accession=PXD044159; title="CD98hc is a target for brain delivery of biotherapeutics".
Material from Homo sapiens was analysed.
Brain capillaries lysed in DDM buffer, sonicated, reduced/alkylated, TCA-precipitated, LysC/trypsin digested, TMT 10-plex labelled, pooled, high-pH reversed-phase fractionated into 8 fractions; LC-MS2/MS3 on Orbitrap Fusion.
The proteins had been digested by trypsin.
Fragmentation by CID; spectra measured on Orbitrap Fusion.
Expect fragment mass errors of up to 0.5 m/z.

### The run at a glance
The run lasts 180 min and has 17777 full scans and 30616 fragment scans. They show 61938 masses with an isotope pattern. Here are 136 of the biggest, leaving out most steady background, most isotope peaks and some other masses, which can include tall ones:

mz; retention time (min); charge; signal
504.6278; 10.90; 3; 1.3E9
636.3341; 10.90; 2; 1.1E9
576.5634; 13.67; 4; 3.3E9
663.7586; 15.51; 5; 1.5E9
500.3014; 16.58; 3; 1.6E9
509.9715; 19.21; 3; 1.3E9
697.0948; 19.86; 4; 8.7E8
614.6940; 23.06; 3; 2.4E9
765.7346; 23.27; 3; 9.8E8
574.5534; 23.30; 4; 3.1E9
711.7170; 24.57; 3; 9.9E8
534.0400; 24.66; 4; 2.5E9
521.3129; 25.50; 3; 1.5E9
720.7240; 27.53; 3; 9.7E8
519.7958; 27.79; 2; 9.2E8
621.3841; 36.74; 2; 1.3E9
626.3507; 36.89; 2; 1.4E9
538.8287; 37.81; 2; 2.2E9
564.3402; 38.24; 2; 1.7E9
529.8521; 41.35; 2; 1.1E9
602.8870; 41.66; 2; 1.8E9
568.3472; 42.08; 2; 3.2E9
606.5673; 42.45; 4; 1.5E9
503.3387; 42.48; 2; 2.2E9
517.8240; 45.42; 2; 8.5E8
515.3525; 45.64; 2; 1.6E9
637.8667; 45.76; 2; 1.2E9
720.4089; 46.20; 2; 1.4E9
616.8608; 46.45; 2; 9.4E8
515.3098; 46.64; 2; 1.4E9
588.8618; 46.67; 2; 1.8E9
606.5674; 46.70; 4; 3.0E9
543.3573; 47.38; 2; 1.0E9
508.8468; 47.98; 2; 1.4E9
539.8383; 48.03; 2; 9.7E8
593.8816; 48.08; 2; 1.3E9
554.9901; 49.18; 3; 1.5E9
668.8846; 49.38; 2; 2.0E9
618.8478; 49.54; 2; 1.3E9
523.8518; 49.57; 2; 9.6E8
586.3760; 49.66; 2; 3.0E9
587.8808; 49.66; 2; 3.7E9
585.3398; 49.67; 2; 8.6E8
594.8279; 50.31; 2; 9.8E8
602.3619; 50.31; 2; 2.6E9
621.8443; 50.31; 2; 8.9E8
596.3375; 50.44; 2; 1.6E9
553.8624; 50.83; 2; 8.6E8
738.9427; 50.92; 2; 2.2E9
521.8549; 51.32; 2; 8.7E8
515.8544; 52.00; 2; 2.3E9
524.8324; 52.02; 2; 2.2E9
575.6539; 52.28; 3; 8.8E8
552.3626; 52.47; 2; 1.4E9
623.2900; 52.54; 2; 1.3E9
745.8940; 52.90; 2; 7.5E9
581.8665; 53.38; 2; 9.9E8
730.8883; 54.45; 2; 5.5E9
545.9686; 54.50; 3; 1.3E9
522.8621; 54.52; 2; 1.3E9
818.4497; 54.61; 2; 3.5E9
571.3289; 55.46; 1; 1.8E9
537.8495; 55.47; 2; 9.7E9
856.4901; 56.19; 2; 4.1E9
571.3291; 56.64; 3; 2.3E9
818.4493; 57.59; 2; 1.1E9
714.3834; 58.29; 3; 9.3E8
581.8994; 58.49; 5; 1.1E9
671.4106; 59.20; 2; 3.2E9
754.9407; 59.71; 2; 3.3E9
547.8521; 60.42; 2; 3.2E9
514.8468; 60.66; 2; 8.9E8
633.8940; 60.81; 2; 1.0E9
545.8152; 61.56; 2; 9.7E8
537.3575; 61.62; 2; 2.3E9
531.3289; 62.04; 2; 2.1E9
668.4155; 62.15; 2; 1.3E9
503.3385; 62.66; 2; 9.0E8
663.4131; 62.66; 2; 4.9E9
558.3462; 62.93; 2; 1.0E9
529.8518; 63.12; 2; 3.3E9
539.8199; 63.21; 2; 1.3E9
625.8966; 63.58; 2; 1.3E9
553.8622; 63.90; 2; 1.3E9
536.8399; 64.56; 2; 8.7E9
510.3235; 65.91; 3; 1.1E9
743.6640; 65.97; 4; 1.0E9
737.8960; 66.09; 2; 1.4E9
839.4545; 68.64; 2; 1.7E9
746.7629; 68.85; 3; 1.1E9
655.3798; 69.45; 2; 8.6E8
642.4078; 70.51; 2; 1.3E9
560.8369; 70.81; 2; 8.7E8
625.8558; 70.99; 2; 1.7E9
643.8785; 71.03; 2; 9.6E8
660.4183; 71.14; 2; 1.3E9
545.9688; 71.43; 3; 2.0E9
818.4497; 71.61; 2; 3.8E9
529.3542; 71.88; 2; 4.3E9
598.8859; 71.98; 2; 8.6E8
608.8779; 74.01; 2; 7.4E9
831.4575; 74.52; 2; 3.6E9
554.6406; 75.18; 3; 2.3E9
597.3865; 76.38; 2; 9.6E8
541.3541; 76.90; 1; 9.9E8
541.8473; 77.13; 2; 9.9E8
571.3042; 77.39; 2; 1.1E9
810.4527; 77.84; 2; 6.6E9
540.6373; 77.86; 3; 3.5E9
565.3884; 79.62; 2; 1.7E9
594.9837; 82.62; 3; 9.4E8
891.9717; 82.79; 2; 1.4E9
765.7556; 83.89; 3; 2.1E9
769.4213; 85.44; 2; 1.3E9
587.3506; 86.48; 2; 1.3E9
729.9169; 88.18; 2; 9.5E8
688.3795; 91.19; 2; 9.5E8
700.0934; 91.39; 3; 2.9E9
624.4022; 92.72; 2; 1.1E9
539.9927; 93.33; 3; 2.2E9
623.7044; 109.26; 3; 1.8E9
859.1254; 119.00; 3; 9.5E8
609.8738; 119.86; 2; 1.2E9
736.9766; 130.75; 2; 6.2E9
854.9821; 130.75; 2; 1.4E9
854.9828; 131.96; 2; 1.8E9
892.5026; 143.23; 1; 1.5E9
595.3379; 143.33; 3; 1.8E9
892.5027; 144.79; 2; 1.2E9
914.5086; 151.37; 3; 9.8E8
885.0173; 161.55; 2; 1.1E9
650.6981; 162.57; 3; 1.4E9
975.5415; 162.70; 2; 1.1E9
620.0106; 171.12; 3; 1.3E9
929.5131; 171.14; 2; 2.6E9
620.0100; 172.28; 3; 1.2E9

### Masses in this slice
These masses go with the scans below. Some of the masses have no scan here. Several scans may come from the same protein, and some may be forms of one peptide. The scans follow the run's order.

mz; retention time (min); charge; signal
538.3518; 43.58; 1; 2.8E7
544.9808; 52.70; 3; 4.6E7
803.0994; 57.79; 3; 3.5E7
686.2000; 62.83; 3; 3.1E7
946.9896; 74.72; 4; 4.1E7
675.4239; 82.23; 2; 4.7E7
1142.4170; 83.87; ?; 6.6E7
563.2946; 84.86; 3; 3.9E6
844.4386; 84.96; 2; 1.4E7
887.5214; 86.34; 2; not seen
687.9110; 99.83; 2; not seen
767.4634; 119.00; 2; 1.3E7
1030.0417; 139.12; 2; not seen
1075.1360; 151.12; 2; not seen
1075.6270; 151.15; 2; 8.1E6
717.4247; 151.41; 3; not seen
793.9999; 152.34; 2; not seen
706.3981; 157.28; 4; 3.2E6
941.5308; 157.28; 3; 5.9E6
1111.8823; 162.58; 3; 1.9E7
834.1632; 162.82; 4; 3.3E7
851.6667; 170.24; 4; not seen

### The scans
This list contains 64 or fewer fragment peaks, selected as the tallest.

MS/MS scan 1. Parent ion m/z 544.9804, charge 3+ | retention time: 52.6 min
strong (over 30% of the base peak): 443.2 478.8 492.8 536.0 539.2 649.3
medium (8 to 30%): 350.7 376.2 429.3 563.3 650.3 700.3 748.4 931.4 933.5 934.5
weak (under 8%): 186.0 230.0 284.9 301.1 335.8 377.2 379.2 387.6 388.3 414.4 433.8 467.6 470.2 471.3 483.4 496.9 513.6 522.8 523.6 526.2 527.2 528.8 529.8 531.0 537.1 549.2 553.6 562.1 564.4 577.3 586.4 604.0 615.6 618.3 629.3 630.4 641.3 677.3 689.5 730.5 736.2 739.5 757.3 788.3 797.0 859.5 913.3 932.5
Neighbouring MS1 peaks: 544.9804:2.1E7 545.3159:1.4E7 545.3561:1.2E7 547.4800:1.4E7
Interpretation: (+229.16)-GLYHGQVLC(+57.02)K(+229.16) [confident]
Protein: Trifunctional enzyme subunit alpha, mitochondrial (HADHA, P40939)
Peak annotations: 350.7 is b4++ | 376.2 is y1 | 377.2 is y1 isotope | 379.2 is b5++ | 443.2 is b6++ | 492.8 is b7++ | 536.0 is y7++ or y2 | 539.2 is prec-H2O+++ | 549.2 is b8++ | 563.3 is b3 | 564.4 is b3 isotope | 629.3 is b9++ | 649.3 is y3 | 650.3 is y3 isotope | 700.3 is b4 | 748.4 is y4 | 757.3 is b5 | 933.5 is y6

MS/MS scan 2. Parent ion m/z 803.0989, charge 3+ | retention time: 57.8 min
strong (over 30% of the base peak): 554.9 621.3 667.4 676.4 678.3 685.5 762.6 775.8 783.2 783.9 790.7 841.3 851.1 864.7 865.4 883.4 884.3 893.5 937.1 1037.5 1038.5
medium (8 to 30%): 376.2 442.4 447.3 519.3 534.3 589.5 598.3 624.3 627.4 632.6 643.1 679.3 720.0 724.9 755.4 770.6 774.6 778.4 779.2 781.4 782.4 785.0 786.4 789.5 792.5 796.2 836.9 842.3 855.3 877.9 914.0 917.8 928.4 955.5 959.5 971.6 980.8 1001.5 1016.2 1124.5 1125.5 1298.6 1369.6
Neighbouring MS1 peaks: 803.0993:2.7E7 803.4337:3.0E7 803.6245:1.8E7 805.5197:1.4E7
Interpretation: (+229.16)-FIHQQPQSSSPVYGSSAK(+229.16) isolated at M+1 [fairly confident]
Protein: Paxillin (PXN, P49023)
Peak annotations: 376.2 is y1 | 442.4 is b5++ | 447.3 is y2 | 519.3 is y8++ | 534.3 is y3 | 554.9 is b7++ | 598.3 is b8++ | 621.3 is y4 | 627.4 is b3 | 676.4 is b10-H2O++ | 678.3 is y5 | 679.3 is y5 isotope | 685.5 is b10++ | 724.9 is b11-H2O++ | 755.4 is b4 | 762.6 is y13++ | 774.6 is b12-H2O++ | 783.9 is b12++ | 841.3 is y6 | 842.3 is y6 isotope | 864.7 is b13++ | 883.4 is b5 | 884.3 is b5 isotope | 893.5 is b14++ | 937.1 is b15++ | 971.6 is b16-H2O++ | 980.8 is b16++ | 1016.2 is b17++ | 1037.5 is y8 | 1038.5 is y8 isotope | 1124.5 is y9 | 1298.6 is y11 | 1369.6 is b10

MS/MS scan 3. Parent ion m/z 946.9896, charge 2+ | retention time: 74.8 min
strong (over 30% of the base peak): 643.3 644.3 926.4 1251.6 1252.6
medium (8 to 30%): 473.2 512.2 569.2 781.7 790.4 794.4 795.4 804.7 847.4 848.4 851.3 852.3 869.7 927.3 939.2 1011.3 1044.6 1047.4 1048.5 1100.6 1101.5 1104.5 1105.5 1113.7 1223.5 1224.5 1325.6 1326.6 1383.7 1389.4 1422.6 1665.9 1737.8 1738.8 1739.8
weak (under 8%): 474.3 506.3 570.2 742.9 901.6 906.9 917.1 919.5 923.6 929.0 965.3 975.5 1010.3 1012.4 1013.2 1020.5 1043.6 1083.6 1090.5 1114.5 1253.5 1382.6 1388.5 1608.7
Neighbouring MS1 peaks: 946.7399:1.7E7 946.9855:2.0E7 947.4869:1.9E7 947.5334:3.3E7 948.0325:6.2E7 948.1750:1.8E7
Interpretation: unassigned

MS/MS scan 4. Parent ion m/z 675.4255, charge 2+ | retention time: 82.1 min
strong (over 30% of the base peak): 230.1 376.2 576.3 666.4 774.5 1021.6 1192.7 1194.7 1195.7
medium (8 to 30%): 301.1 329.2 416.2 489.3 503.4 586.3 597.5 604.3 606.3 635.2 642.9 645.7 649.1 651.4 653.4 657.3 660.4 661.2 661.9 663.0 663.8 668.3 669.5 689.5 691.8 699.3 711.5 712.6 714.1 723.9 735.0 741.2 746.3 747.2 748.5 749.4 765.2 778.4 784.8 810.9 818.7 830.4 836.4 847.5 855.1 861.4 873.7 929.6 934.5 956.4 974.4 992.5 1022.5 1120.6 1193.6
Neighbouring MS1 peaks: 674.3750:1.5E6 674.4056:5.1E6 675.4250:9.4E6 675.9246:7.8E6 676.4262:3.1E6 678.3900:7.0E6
Interpretation: (+229.16)-VSSTGLSLK(+229.16) [confident]
Protein: Alpha-internexin (INA, Q16352)
Peak annotations: 301.1 is a1 | 329.2 is b1 | 376.2 is y1 | 416.2 is b2 | 489.3 is y2 | 503.4 is b3 | 576.3 is y3 | 586.3 is b4-H2O | 604.3 is b4 | 666.4 is prec-H2O++ | 689.5 is y4 | 746.3 is y5 or a6 | 774.5 is b6 | 830.4 is y6-NH3 | 847.5 is y6 | 861.4 is b7 | 934.5 is y7 | 974.4 is b8 | 1021.6 is y8 | 1022.5 is y8 isotope

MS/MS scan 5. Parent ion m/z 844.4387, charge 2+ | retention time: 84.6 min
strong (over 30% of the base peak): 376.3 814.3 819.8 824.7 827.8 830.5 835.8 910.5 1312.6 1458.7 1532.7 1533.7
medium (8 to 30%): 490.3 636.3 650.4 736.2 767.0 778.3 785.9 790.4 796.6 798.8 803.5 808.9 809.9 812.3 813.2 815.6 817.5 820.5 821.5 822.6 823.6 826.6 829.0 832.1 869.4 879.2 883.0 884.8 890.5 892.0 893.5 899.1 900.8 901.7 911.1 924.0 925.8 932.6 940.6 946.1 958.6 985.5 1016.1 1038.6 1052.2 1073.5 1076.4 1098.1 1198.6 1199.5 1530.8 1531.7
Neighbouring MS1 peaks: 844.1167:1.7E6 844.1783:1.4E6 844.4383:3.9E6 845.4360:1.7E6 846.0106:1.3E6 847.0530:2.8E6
Interpretation: (+229.16)-PYC(+57.02)QNC(+57.02)FLK(+229.16) [confident]
Protein: Paxillin (PXN, P49023)
Peak annotations: 376.3 is y1 | 490.3 is b2 | 636.3 is y3 | 650.4 is b3 | 778.3 is b4 | 796.6 is y4 | 835.8 is prec-H2O++ | 893.5 is y5-NH3 | 910.5 is y5 | 1038.6 is y6 | 1198.6 is y7 | 1312.6 is b8

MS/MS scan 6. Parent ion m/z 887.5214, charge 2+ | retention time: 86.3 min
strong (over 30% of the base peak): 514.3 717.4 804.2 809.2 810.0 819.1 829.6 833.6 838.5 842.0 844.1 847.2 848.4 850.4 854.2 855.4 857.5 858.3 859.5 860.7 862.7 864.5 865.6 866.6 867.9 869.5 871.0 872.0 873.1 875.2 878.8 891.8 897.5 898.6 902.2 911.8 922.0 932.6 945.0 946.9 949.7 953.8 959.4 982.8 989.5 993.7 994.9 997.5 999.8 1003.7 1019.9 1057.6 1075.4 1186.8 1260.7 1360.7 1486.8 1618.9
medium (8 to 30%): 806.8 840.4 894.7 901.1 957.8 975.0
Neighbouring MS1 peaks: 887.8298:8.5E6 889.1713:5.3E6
Interpretation: (+229.16)-ALSSEWK(+229.16)PEIR [fairly confident]
Protein: Neural cell adhesion molecule 1 (NCAM1, P13591)
Peak annotations: 514.3 is y4 | 717.4 is b5 | 878.8 is prec-H2O++ | 1057.6 is y6 | 1186.8 is y7 | 1260.7 is b7 | 1360.7 is y9 | 1486.8 is b9

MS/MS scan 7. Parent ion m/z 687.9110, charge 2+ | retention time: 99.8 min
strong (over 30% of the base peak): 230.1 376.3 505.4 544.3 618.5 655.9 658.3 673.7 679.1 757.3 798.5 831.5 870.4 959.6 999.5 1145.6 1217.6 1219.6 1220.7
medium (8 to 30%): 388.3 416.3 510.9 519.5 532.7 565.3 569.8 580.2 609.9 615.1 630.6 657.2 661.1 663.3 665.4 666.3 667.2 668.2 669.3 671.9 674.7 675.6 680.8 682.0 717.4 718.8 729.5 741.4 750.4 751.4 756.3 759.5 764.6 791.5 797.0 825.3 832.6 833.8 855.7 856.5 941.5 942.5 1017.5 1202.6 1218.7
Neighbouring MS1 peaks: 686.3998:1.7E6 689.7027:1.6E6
Interpretation: (+229.16)-WQNVLEK(+229.16) [confident]
Protein: Dystonin (DST, Q03001)
Peak annotations: 376.3 is y1 | 388.3 is a1 | 416.3 is b1 | 505.4 is y2 | 544.3 is b2 | 618.5 is y3 | 658.3 is b3 | 679.1 is prec-H2O++ | 717.4 is y4 | 757.3 is b4 | 831.5 is y5 | 832.6 is y5 isotope | 870.4 is b5 | 941.5 is y6-H2O | 942.5 is y6-NH3 | 959.6 is y6 | 999.5 is b6

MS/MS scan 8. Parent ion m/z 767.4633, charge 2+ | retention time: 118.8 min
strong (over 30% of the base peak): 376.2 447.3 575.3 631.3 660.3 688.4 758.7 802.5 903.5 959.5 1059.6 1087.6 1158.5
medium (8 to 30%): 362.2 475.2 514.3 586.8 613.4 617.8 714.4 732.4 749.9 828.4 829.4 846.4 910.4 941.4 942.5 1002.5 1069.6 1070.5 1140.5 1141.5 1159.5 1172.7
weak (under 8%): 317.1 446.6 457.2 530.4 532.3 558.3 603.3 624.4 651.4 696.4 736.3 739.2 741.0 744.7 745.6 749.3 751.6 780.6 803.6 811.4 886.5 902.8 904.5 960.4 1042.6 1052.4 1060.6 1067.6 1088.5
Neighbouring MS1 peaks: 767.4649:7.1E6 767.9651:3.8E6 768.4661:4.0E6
Interpretation: TLFLGVTNLQAK(+229.16) [confident]
Protein: Collagen alpha-1(XIV) chain (COL14A1, Q05707)
Peak annotations: 362.2 is b3 | 376.2 is y1 | 447.3 is y2 | 457.2 is b4-H2O | 475.2 is b4 | 514.3 is b5-H2O | 530.4 is y8++ | 532.3 is b5 | 558.3 is y3-NH3 | 575.3 is y3 | 586.8 is y9++ | 603.3 is a6 | 613.4 is b6-H2O | 631.3 is b6 | 660.3 is y10++ | 688.4 is y4 | 714.4 is b7-H2O | 732.4 is b7 | 758.7 is prec-H2O++ | 802.5 is y5 | 803.6 is y5 isotope | 828.4 is b8-H2O | 846.4 is b8 | 886.5 is y6-NH3 | 903.5 is y6 | 904.5 is y6 isotope | 941.4 is b9-H2O | 942.5 is b9-NH3 | 959.5 is b9 | 960.4 is b9 isotope | 1002.5 is y7 | 1042.6 is y8-NH3 | 1059.6 is y8 | 1060.6 is y8 isotope | 1069.6 is b10-H2O | 1070.5 is b10-NH3 | 1087.6 is b10 | 1088.5 is b10 isotope | 1140.5 is b11-H2O | 1158.5 is b11 | 1159.5 is b11 isotope | 1172.7 is y9

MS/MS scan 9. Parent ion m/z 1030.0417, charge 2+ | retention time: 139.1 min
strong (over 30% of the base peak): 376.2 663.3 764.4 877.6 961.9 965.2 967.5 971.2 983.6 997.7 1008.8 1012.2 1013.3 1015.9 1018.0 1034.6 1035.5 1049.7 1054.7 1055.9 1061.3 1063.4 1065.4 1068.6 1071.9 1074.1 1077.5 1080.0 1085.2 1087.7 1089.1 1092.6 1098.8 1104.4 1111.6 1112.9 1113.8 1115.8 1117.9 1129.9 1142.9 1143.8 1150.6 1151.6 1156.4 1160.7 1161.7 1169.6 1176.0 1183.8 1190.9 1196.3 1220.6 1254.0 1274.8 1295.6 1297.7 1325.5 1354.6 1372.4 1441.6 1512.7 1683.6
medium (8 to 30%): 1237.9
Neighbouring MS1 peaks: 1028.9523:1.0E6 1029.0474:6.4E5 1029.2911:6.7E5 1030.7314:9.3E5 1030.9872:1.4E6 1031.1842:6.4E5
Interpretation: IFASQASGFSDALTGMVK(+229.16) [confident]
Protein: Collagen alpha-1(XIV) chain (COL14A1, Q05707)
Peak annotations: 376.2 is y1 | 663.3 is y4 | 764.4 is y5 | 877.6 is y6 | 1063.4 is y8 | 1150.6 is y9 | 1151.6 is y9 isotope | 1295.6 is b13 | 1297.7 is y10 | 1354.6 is y11 | 1441.6 is y12 | 1512.7 is y13

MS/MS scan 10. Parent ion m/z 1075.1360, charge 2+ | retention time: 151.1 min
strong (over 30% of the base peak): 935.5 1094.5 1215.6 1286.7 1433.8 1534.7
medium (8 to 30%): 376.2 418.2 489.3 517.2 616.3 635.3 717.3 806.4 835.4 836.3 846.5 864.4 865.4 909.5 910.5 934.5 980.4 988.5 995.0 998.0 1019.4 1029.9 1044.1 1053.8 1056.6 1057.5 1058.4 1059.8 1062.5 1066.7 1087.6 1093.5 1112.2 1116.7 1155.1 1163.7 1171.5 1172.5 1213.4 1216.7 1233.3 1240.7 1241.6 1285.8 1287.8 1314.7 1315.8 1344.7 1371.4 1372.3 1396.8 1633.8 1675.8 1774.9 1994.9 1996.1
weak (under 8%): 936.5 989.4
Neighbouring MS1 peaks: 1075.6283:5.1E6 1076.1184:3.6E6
Interpretation: (+229.16)-YLESLVQTQQQLIK(+229.16) [confident]
Protein: Sorting nexin-2 (SNX2, O60749)
Peak annotations: 376.2 is y1 | 489.3 is y2 | 635.3 is b3 | 835.4 is b5 | 934.5 is b6 | 1062.5 is b7 | 1087.6 is y7 | 1163.7 is b8 | 1215.6 is y8 | 1216.7 is y8 isotope | 1314.7 is y9 | 1315.8 is y9 isotope

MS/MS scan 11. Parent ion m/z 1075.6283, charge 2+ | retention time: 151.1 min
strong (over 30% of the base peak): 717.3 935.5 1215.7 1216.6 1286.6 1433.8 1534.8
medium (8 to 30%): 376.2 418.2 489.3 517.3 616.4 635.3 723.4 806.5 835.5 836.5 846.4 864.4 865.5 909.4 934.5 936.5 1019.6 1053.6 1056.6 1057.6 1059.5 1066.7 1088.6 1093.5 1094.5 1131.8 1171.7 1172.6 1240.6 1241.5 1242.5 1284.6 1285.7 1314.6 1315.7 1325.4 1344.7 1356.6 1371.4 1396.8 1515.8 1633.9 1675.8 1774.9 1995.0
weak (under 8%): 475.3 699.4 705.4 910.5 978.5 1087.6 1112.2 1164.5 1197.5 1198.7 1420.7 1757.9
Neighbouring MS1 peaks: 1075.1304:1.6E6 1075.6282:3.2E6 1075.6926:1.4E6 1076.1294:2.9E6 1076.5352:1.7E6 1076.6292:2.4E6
Interpretation: (+229.16)-YLESLVQ(+0.98)TQQQLIK(+229.16) [doubtful]
Protein: Sorting nexin-2 (SNX2, O60749), if the peptide is right
Peak annotations: 376.2 is y1 | 489.3 is y2 | 635.3 is b3 | 705.4 is b4-NH3 | 835.5 is b5 | 934.5 is b6 | 1066.7 is prec-H2O++ | 1087.6 is y7 | 1164.5 is b8 | 1198.7 is y8-H2O | 1315.7 is y9 | 1420.7 is b10 | 1515.8 is y11 | 1633.9 is a12 | 1774.9 is b13

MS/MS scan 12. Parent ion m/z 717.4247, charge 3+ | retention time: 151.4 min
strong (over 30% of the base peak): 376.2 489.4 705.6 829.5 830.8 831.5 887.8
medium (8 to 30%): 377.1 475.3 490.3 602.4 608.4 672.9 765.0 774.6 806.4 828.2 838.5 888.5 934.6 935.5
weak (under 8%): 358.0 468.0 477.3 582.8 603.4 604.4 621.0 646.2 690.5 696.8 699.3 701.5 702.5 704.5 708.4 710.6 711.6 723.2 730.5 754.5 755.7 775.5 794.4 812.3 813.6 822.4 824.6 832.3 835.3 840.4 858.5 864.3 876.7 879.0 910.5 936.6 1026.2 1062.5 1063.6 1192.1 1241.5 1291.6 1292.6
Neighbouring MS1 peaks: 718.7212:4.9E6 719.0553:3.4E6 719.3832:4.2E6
Interpretation: (+229.16)-YLESLVQTQQQLIK(+229.16) isolated at M+1 [fairly confident]
Protein: Sorting nexin-2 (SNX2, O60749)
Peak annotations: 376.2 is y1 | 377.1 is y1 isotope | 489.4 is y2 | 490.3 is y2 isotope | 602.4 is y3 | 608.4 is y8++ | 705.6 is y10-H2O++ | 730.5 is y4 | 774.6 is b11++ | 830.8 is b12++ | 858.5 is y5 | 887.8 is b13++ | 934.6 is b6 | 1062.5 is b7 | 1291.6 is b9

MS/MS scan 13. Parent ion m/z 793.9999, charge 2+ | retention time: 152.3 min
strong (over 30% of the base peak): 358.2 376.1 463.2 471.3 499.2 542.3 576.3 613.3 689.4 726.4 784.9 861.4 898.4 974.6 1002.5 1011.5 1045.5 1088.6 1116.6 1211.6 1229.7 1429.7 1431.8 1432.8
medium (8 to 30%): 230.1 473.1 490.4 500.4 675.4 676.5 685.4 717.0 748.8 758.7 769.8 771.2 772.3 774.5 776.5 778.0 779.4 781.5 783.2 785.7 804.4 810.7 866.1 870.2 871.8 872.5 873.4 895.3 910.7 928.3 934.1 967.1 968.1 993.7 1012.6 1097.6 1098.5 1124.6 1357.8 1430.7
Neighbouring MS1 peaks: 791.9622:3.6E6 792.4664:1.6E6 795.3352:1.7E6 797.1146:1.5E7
Interpretation: (+229.16)-QLAALGDILSK(+229.16) [confident]
Protein: Rho guanine nucleotide exchange factor 11 (ARHGEF11, O15085)
Peak annotations: 358.2 is b1 | 376.1 is y1 | 463.2 is y2 | 471.3 is b2 | 542.3 is b3 | 576.3 is y3 | 613.3 is b4 | 689.4 is y4 | 726.4 is b5 | 784.9 is prec-H2O++ | 804.4 is y5 | 861.4 is y6 | 898.4 is b7 | 974.6 is y7 | 1011.5 is b8 | 1012.6 is b8 isotope | 1045.5 is y8 | 1116.6 is y9 | 1124.6 is b9 | 1211.6 is b10 | 1229.7 is y10

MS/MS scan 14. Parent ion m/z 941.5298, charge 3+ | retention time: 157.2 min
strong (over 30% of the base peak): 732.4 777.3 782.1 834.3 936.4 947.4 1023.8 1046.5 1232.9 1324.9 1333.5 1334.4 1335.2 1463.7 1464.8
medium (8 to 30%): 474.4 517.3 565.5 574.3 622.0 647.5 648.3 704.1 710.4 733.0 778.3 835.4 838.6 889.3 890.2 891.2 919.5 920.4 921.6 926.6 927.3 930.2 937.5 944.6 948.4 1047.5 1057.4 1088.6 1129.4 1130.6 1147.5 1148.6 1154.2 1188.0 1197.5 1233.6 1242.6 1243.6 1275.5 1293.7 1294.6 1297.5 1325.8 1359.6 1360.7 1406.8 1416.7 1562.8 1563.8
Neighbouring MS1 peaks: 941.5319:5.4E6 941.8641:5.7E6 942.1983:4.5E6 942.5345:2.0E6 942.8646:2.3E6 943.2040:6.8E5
Interpretation: (+229.16)-EASMEGIVTIVGLK(+229.16)PETTYAVR [confident]
Protein: Neural cell adhesion molecule 1 (NCAM1, P13591)
Peak annotations: 517.3 is b3 | 647.5 is y9++ | 704.1 is y10++ | 710.4 is y6 | 732.4 is y11++ | 777.3 is b5 | 778.3 is b5 isotope | 782.1 is y12++ | 834.3 is b6 | 835.4 is b6 isotope | 838.6 is y13++ | 889.3 is y14++ | 919.5 is y8-NH3 or a7 | 936.4 is y8 | 937.5 is y8 isotope | 947.4 is b7 | 948.4 is b7 isotope | 1023.8 is y17++ | 1046.5 is b8 | 1047.5 is b8 isotope | 1057.4 is b16++ | 1088.6 is y18++ | 1129.4 is b9-H2O | 1130.6 is b9-H2O isotope | 1147.5 is b9 | 1148.6 is b9 isotope | 1232.9 is y21++ | 1242.6 is b10-H2O | 1243.6 is b10-H2O isotope | 1293.7 is y9 | 1294.6 is y9 isotope | 1324.9 is b21++ | 1359.6 is b11 | 1360.7 is b11 isotope | 1406.8 is y10 | 1416.7 is b12 | 1463.7 is y11 | 1464.8 is y11 isotope | 1562.8 is y12 | 1563.8 is y12 isotope

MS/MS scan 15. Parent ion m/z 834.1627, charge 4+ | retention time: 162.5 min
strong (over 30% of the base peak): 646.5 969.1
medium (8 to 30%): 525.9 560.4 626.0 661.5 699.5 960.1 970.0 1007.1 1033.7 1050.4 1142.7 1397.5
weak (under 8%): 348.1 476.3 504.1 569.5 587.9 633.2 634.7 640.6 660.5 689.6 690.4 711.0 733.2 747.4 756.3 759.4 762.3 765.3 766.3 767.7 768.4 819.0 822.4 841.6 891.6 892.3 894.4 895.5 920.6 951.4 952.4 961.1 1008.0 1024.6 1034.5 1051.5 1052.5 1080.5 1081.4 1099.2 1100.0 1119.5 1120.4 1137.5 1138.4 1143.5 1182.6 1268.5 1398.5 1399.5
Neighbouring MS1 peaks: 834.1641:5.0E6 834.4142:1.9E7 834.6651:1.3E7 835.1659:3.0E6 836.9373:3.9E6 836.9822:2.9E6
Interpretation: (+229.16)-DFSSVEGVSMEPGTFNVFPC(+57.02)YQLHK(+229.16) [confident]
Protein: Collagen alpha-1(XIV) chain (COL14A1, Q05707)
Peak annotations: 525.9 is b8++ | 587.9 is y7++ | 646.5 is y14+++ | 661.5 is y8++ | 699.5 is b11++ | 711.0 is y9++ | 765.3 is b5 | 766.3 is b5 isotope | 841.6 is y11++ | 894.4 is b6 | 895.5 is b6 isotope | 920.6 is y13++ | 951.4 is b7 | 952.4 is b7 isotope | 960.1 is y14-H2O++ | 969.1 is y14++ | 1007.1 is b17++ | 1024.6 is y15-H2O++ | 1033.7 is y15++ | 1050.4 is b8 | 1051.5 is b8 isotope | 1080.5 is b18++ | 1099.2 is y16++ | 1119.5 is b9-H2O | 1120.4 is b9-H2O isotope | 1137.5 is b9 | 1138.4 is b9 isotope | 1142.7 is y17++ | 1397.5 is b11 | 1398.5 is b11 isotope

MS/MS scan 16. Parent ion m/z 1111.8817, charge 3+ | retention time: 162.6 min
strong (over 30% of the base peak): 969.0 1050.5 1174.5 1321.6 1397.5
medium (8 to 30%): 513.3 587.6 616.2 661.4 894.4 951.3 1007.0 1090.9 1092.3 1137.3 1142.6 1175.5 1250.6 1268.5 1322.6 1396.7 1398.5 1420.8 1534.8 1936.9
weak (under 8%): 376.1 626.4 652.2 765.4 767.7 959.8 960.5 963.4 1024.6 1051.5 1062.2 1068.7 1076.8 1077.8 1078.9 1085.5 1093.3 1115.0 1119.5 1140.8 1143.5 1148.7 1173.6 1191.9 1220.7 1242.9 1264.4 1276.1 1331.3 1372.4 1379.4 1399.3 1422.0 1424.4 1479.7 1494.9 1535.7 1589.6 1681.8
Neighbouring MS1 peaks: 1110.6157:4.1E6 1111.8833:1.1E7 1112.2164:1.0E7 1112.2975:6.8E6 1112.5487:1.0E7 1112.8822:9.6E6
The same neutral mass as scan 15, at another charge and at about the same time. The peaks in common include scan 15's b8, b9, b11, b17++, y7++, y8++, y14++ and y17++.
Interpretation: (+229.16)-DFSSVEGVSMEPGTFNVFPC(+57.02)YQLHK(+229.16) [confident]
Protein: Collagen alpha-1(XIV) chain (COL14A1, Q05707)
Peak annotations: 376.1 is y1 | 513.3 is y2 | 587.6 is y7++ | 626.4 is y3 | 661.4 is y8++ | 765.4 is b5 | 894.4 is b6 | 951.3 is b7 | 969.0 is y14++ | 1007.0 is b17++ | 1024.6 is y15-H2O++ | 1050.5 is b8 | 1051.5 is b8 isotope | 1119.5 is b9-H2O | 1137.3 is b9 | 1142.6 is y17++ | 1174.5 is y7 | 1175.5 is y7 isotope | 1191.9 is y18++ | 1220.7 is y19++ | 1250.6 is b10-H2O | 1268.5 is b10 | 1276.1 is y20-H2O++ | 1321.6 is y8 | 1322.6 is y8 isotope | 1397.5 is b11 | 1398.5 is b11 isotope | 1420.8 is y9 | 1479.7 is b24++ | 1534.8 is y10 | 1535.7 is y10 isotope | 1681.8 is y11 | 1936.9 is y14

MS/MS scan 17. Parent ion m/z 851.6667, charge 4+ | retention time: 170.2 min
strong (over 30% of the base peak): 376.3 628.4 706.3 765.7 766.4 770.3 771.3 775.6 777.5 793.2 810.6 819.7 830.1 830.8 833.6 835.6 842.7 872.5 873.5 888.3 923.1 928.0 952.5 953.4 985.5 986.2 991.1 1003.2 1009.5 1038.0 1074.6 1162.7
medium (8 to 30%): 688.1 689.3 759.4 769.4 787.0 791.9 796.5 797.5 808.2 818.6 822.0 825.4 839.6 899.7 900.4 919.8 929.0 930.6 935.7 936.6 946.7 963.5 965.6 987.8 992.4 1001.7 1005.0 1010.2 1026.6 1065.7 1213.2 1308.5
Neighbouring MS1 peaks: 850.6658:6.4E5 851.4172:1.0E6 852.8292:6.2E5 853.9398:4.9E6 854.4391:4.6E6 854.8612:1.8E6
Interpretation: (+229.16)-GP(+15.99)GGNSAPFQLQMFDIVC(+57.02)STSWANTDK(+229.16) isolated at M+1 [tentative]; or (+229.16)-GPGGNSAPFQLQM(+15.99)FDIVC(+57.02)STSWANTDK(+229.16) isolated at M+1 [doubtful]
Protein: Collagen alpha-1(XIV) chain (COL14A1, Q05707), if the peptide is right
Peak annotations (best match): 376.3 is y1 | 628.4 is b5 | 689.3 is y4-NH3 | 706.3 is y4 | 759.4 is y5-H2O | 769.4 is b7-NH3 | 777.5 is y5 | 839.6 is b14++ | 953.4 is b16++ | 963.5 is y6

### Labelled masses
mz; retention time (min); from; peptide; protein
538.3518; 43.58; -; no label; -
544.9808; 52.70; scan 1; (+229.16)-GLYHGQVLC(+57.02)K(+229.16); HADHA
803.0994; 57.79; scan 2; (+229.16)-FIHQQPQSSSPVYGSSAK(+229.16) isolated at M+1; PXN
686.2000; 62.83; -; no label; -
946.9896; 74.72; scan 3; no label; -
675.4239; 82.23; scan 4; (+229.16)-VSSTGLSLK(+229.16); INA
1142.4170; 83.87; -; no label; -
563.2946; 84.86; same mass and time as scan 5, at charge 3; (+229.16)-PYC(+57.02)QNC(+57.02)FLK(+229.16); PXN
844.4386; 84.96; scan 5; (+229.16)-PYC(+57.02)QNC(+57.02)FLK(+229.16); PXN
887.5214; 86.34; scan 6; (+229.16)-ALSSEWK(+229.16)PEIR; NCAM1
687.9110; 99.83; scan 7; (+229.16)-WQNVLEK(+229.16); DST
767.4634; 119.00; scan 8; TLFLGVTNLQAK(+229.16); COL14A1
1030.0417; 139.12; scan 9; IFASQASGFSDALTGMVK(+229.16); COL14A1
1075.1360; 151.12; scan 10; (+229.16)-YLESLVQTQQQLIK(+229.16); SNX2
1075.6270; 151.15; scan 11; (+229.16)-YLESLVQ(+0.98)TQQQLIK(+229.16) (only a guess); SNX2, if the peptide is right
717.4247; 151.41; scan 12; (+229.16)-YLESLVQTQQQLIK(+229.16) isolated at M+1; SNX2
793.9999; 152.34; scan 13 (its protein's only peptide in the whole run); (+229.16)-QLAALGDILSK(+229.16); ARHGEF11 (rests on one peptide)
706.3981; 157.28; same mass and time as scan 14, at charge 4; (+229.16)-EASMEGIVTIVGLK(+229.16)PETTYAVR; NCAM1
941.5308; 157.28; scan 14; (+229.16)-EASMEGIVTIVGLK(+229.16)PETTYAVR; NCAM1
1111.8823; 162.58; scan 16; (+229.16)-DFSSVEGVSMEPGTFNVFPC(+57.02)YQLHK(+229.16); COL14A1
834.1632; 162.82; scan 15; (+229.16)-DFSSVEGVSMEPGTFNVFPC(+57.02)YQLHK(+229.16); COL14A1
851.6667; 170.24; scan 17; (+229.16)-GP(+15.99)GGNSAPFQLQMFDIVC(+57.02)STSWANTDK(+229.16) isolated at M+1 (only a guess); COL14A1, if the peptide is right

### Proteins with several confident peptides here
- Scans 2 and 5: 2 peptides of Paxillin (PXN, P49023). These scans cover residues 76-93 and 580-588 of its 591 residues.
- Scans 6 and 14: 2 peptides of Neural cell adhesion molecule 1 (NCAM1, P13591). These scans cover residues 564-585 and 651-661 of its 858 residues.
- Scans 8, 9, 15 and 16: 3 peptides of Collagen alpha-1(XIV) chain (COL14A1, Q05707). These scans cover residues 899-928 and 1242-1266 of its 1796 residues. Scan 17 may belong here too.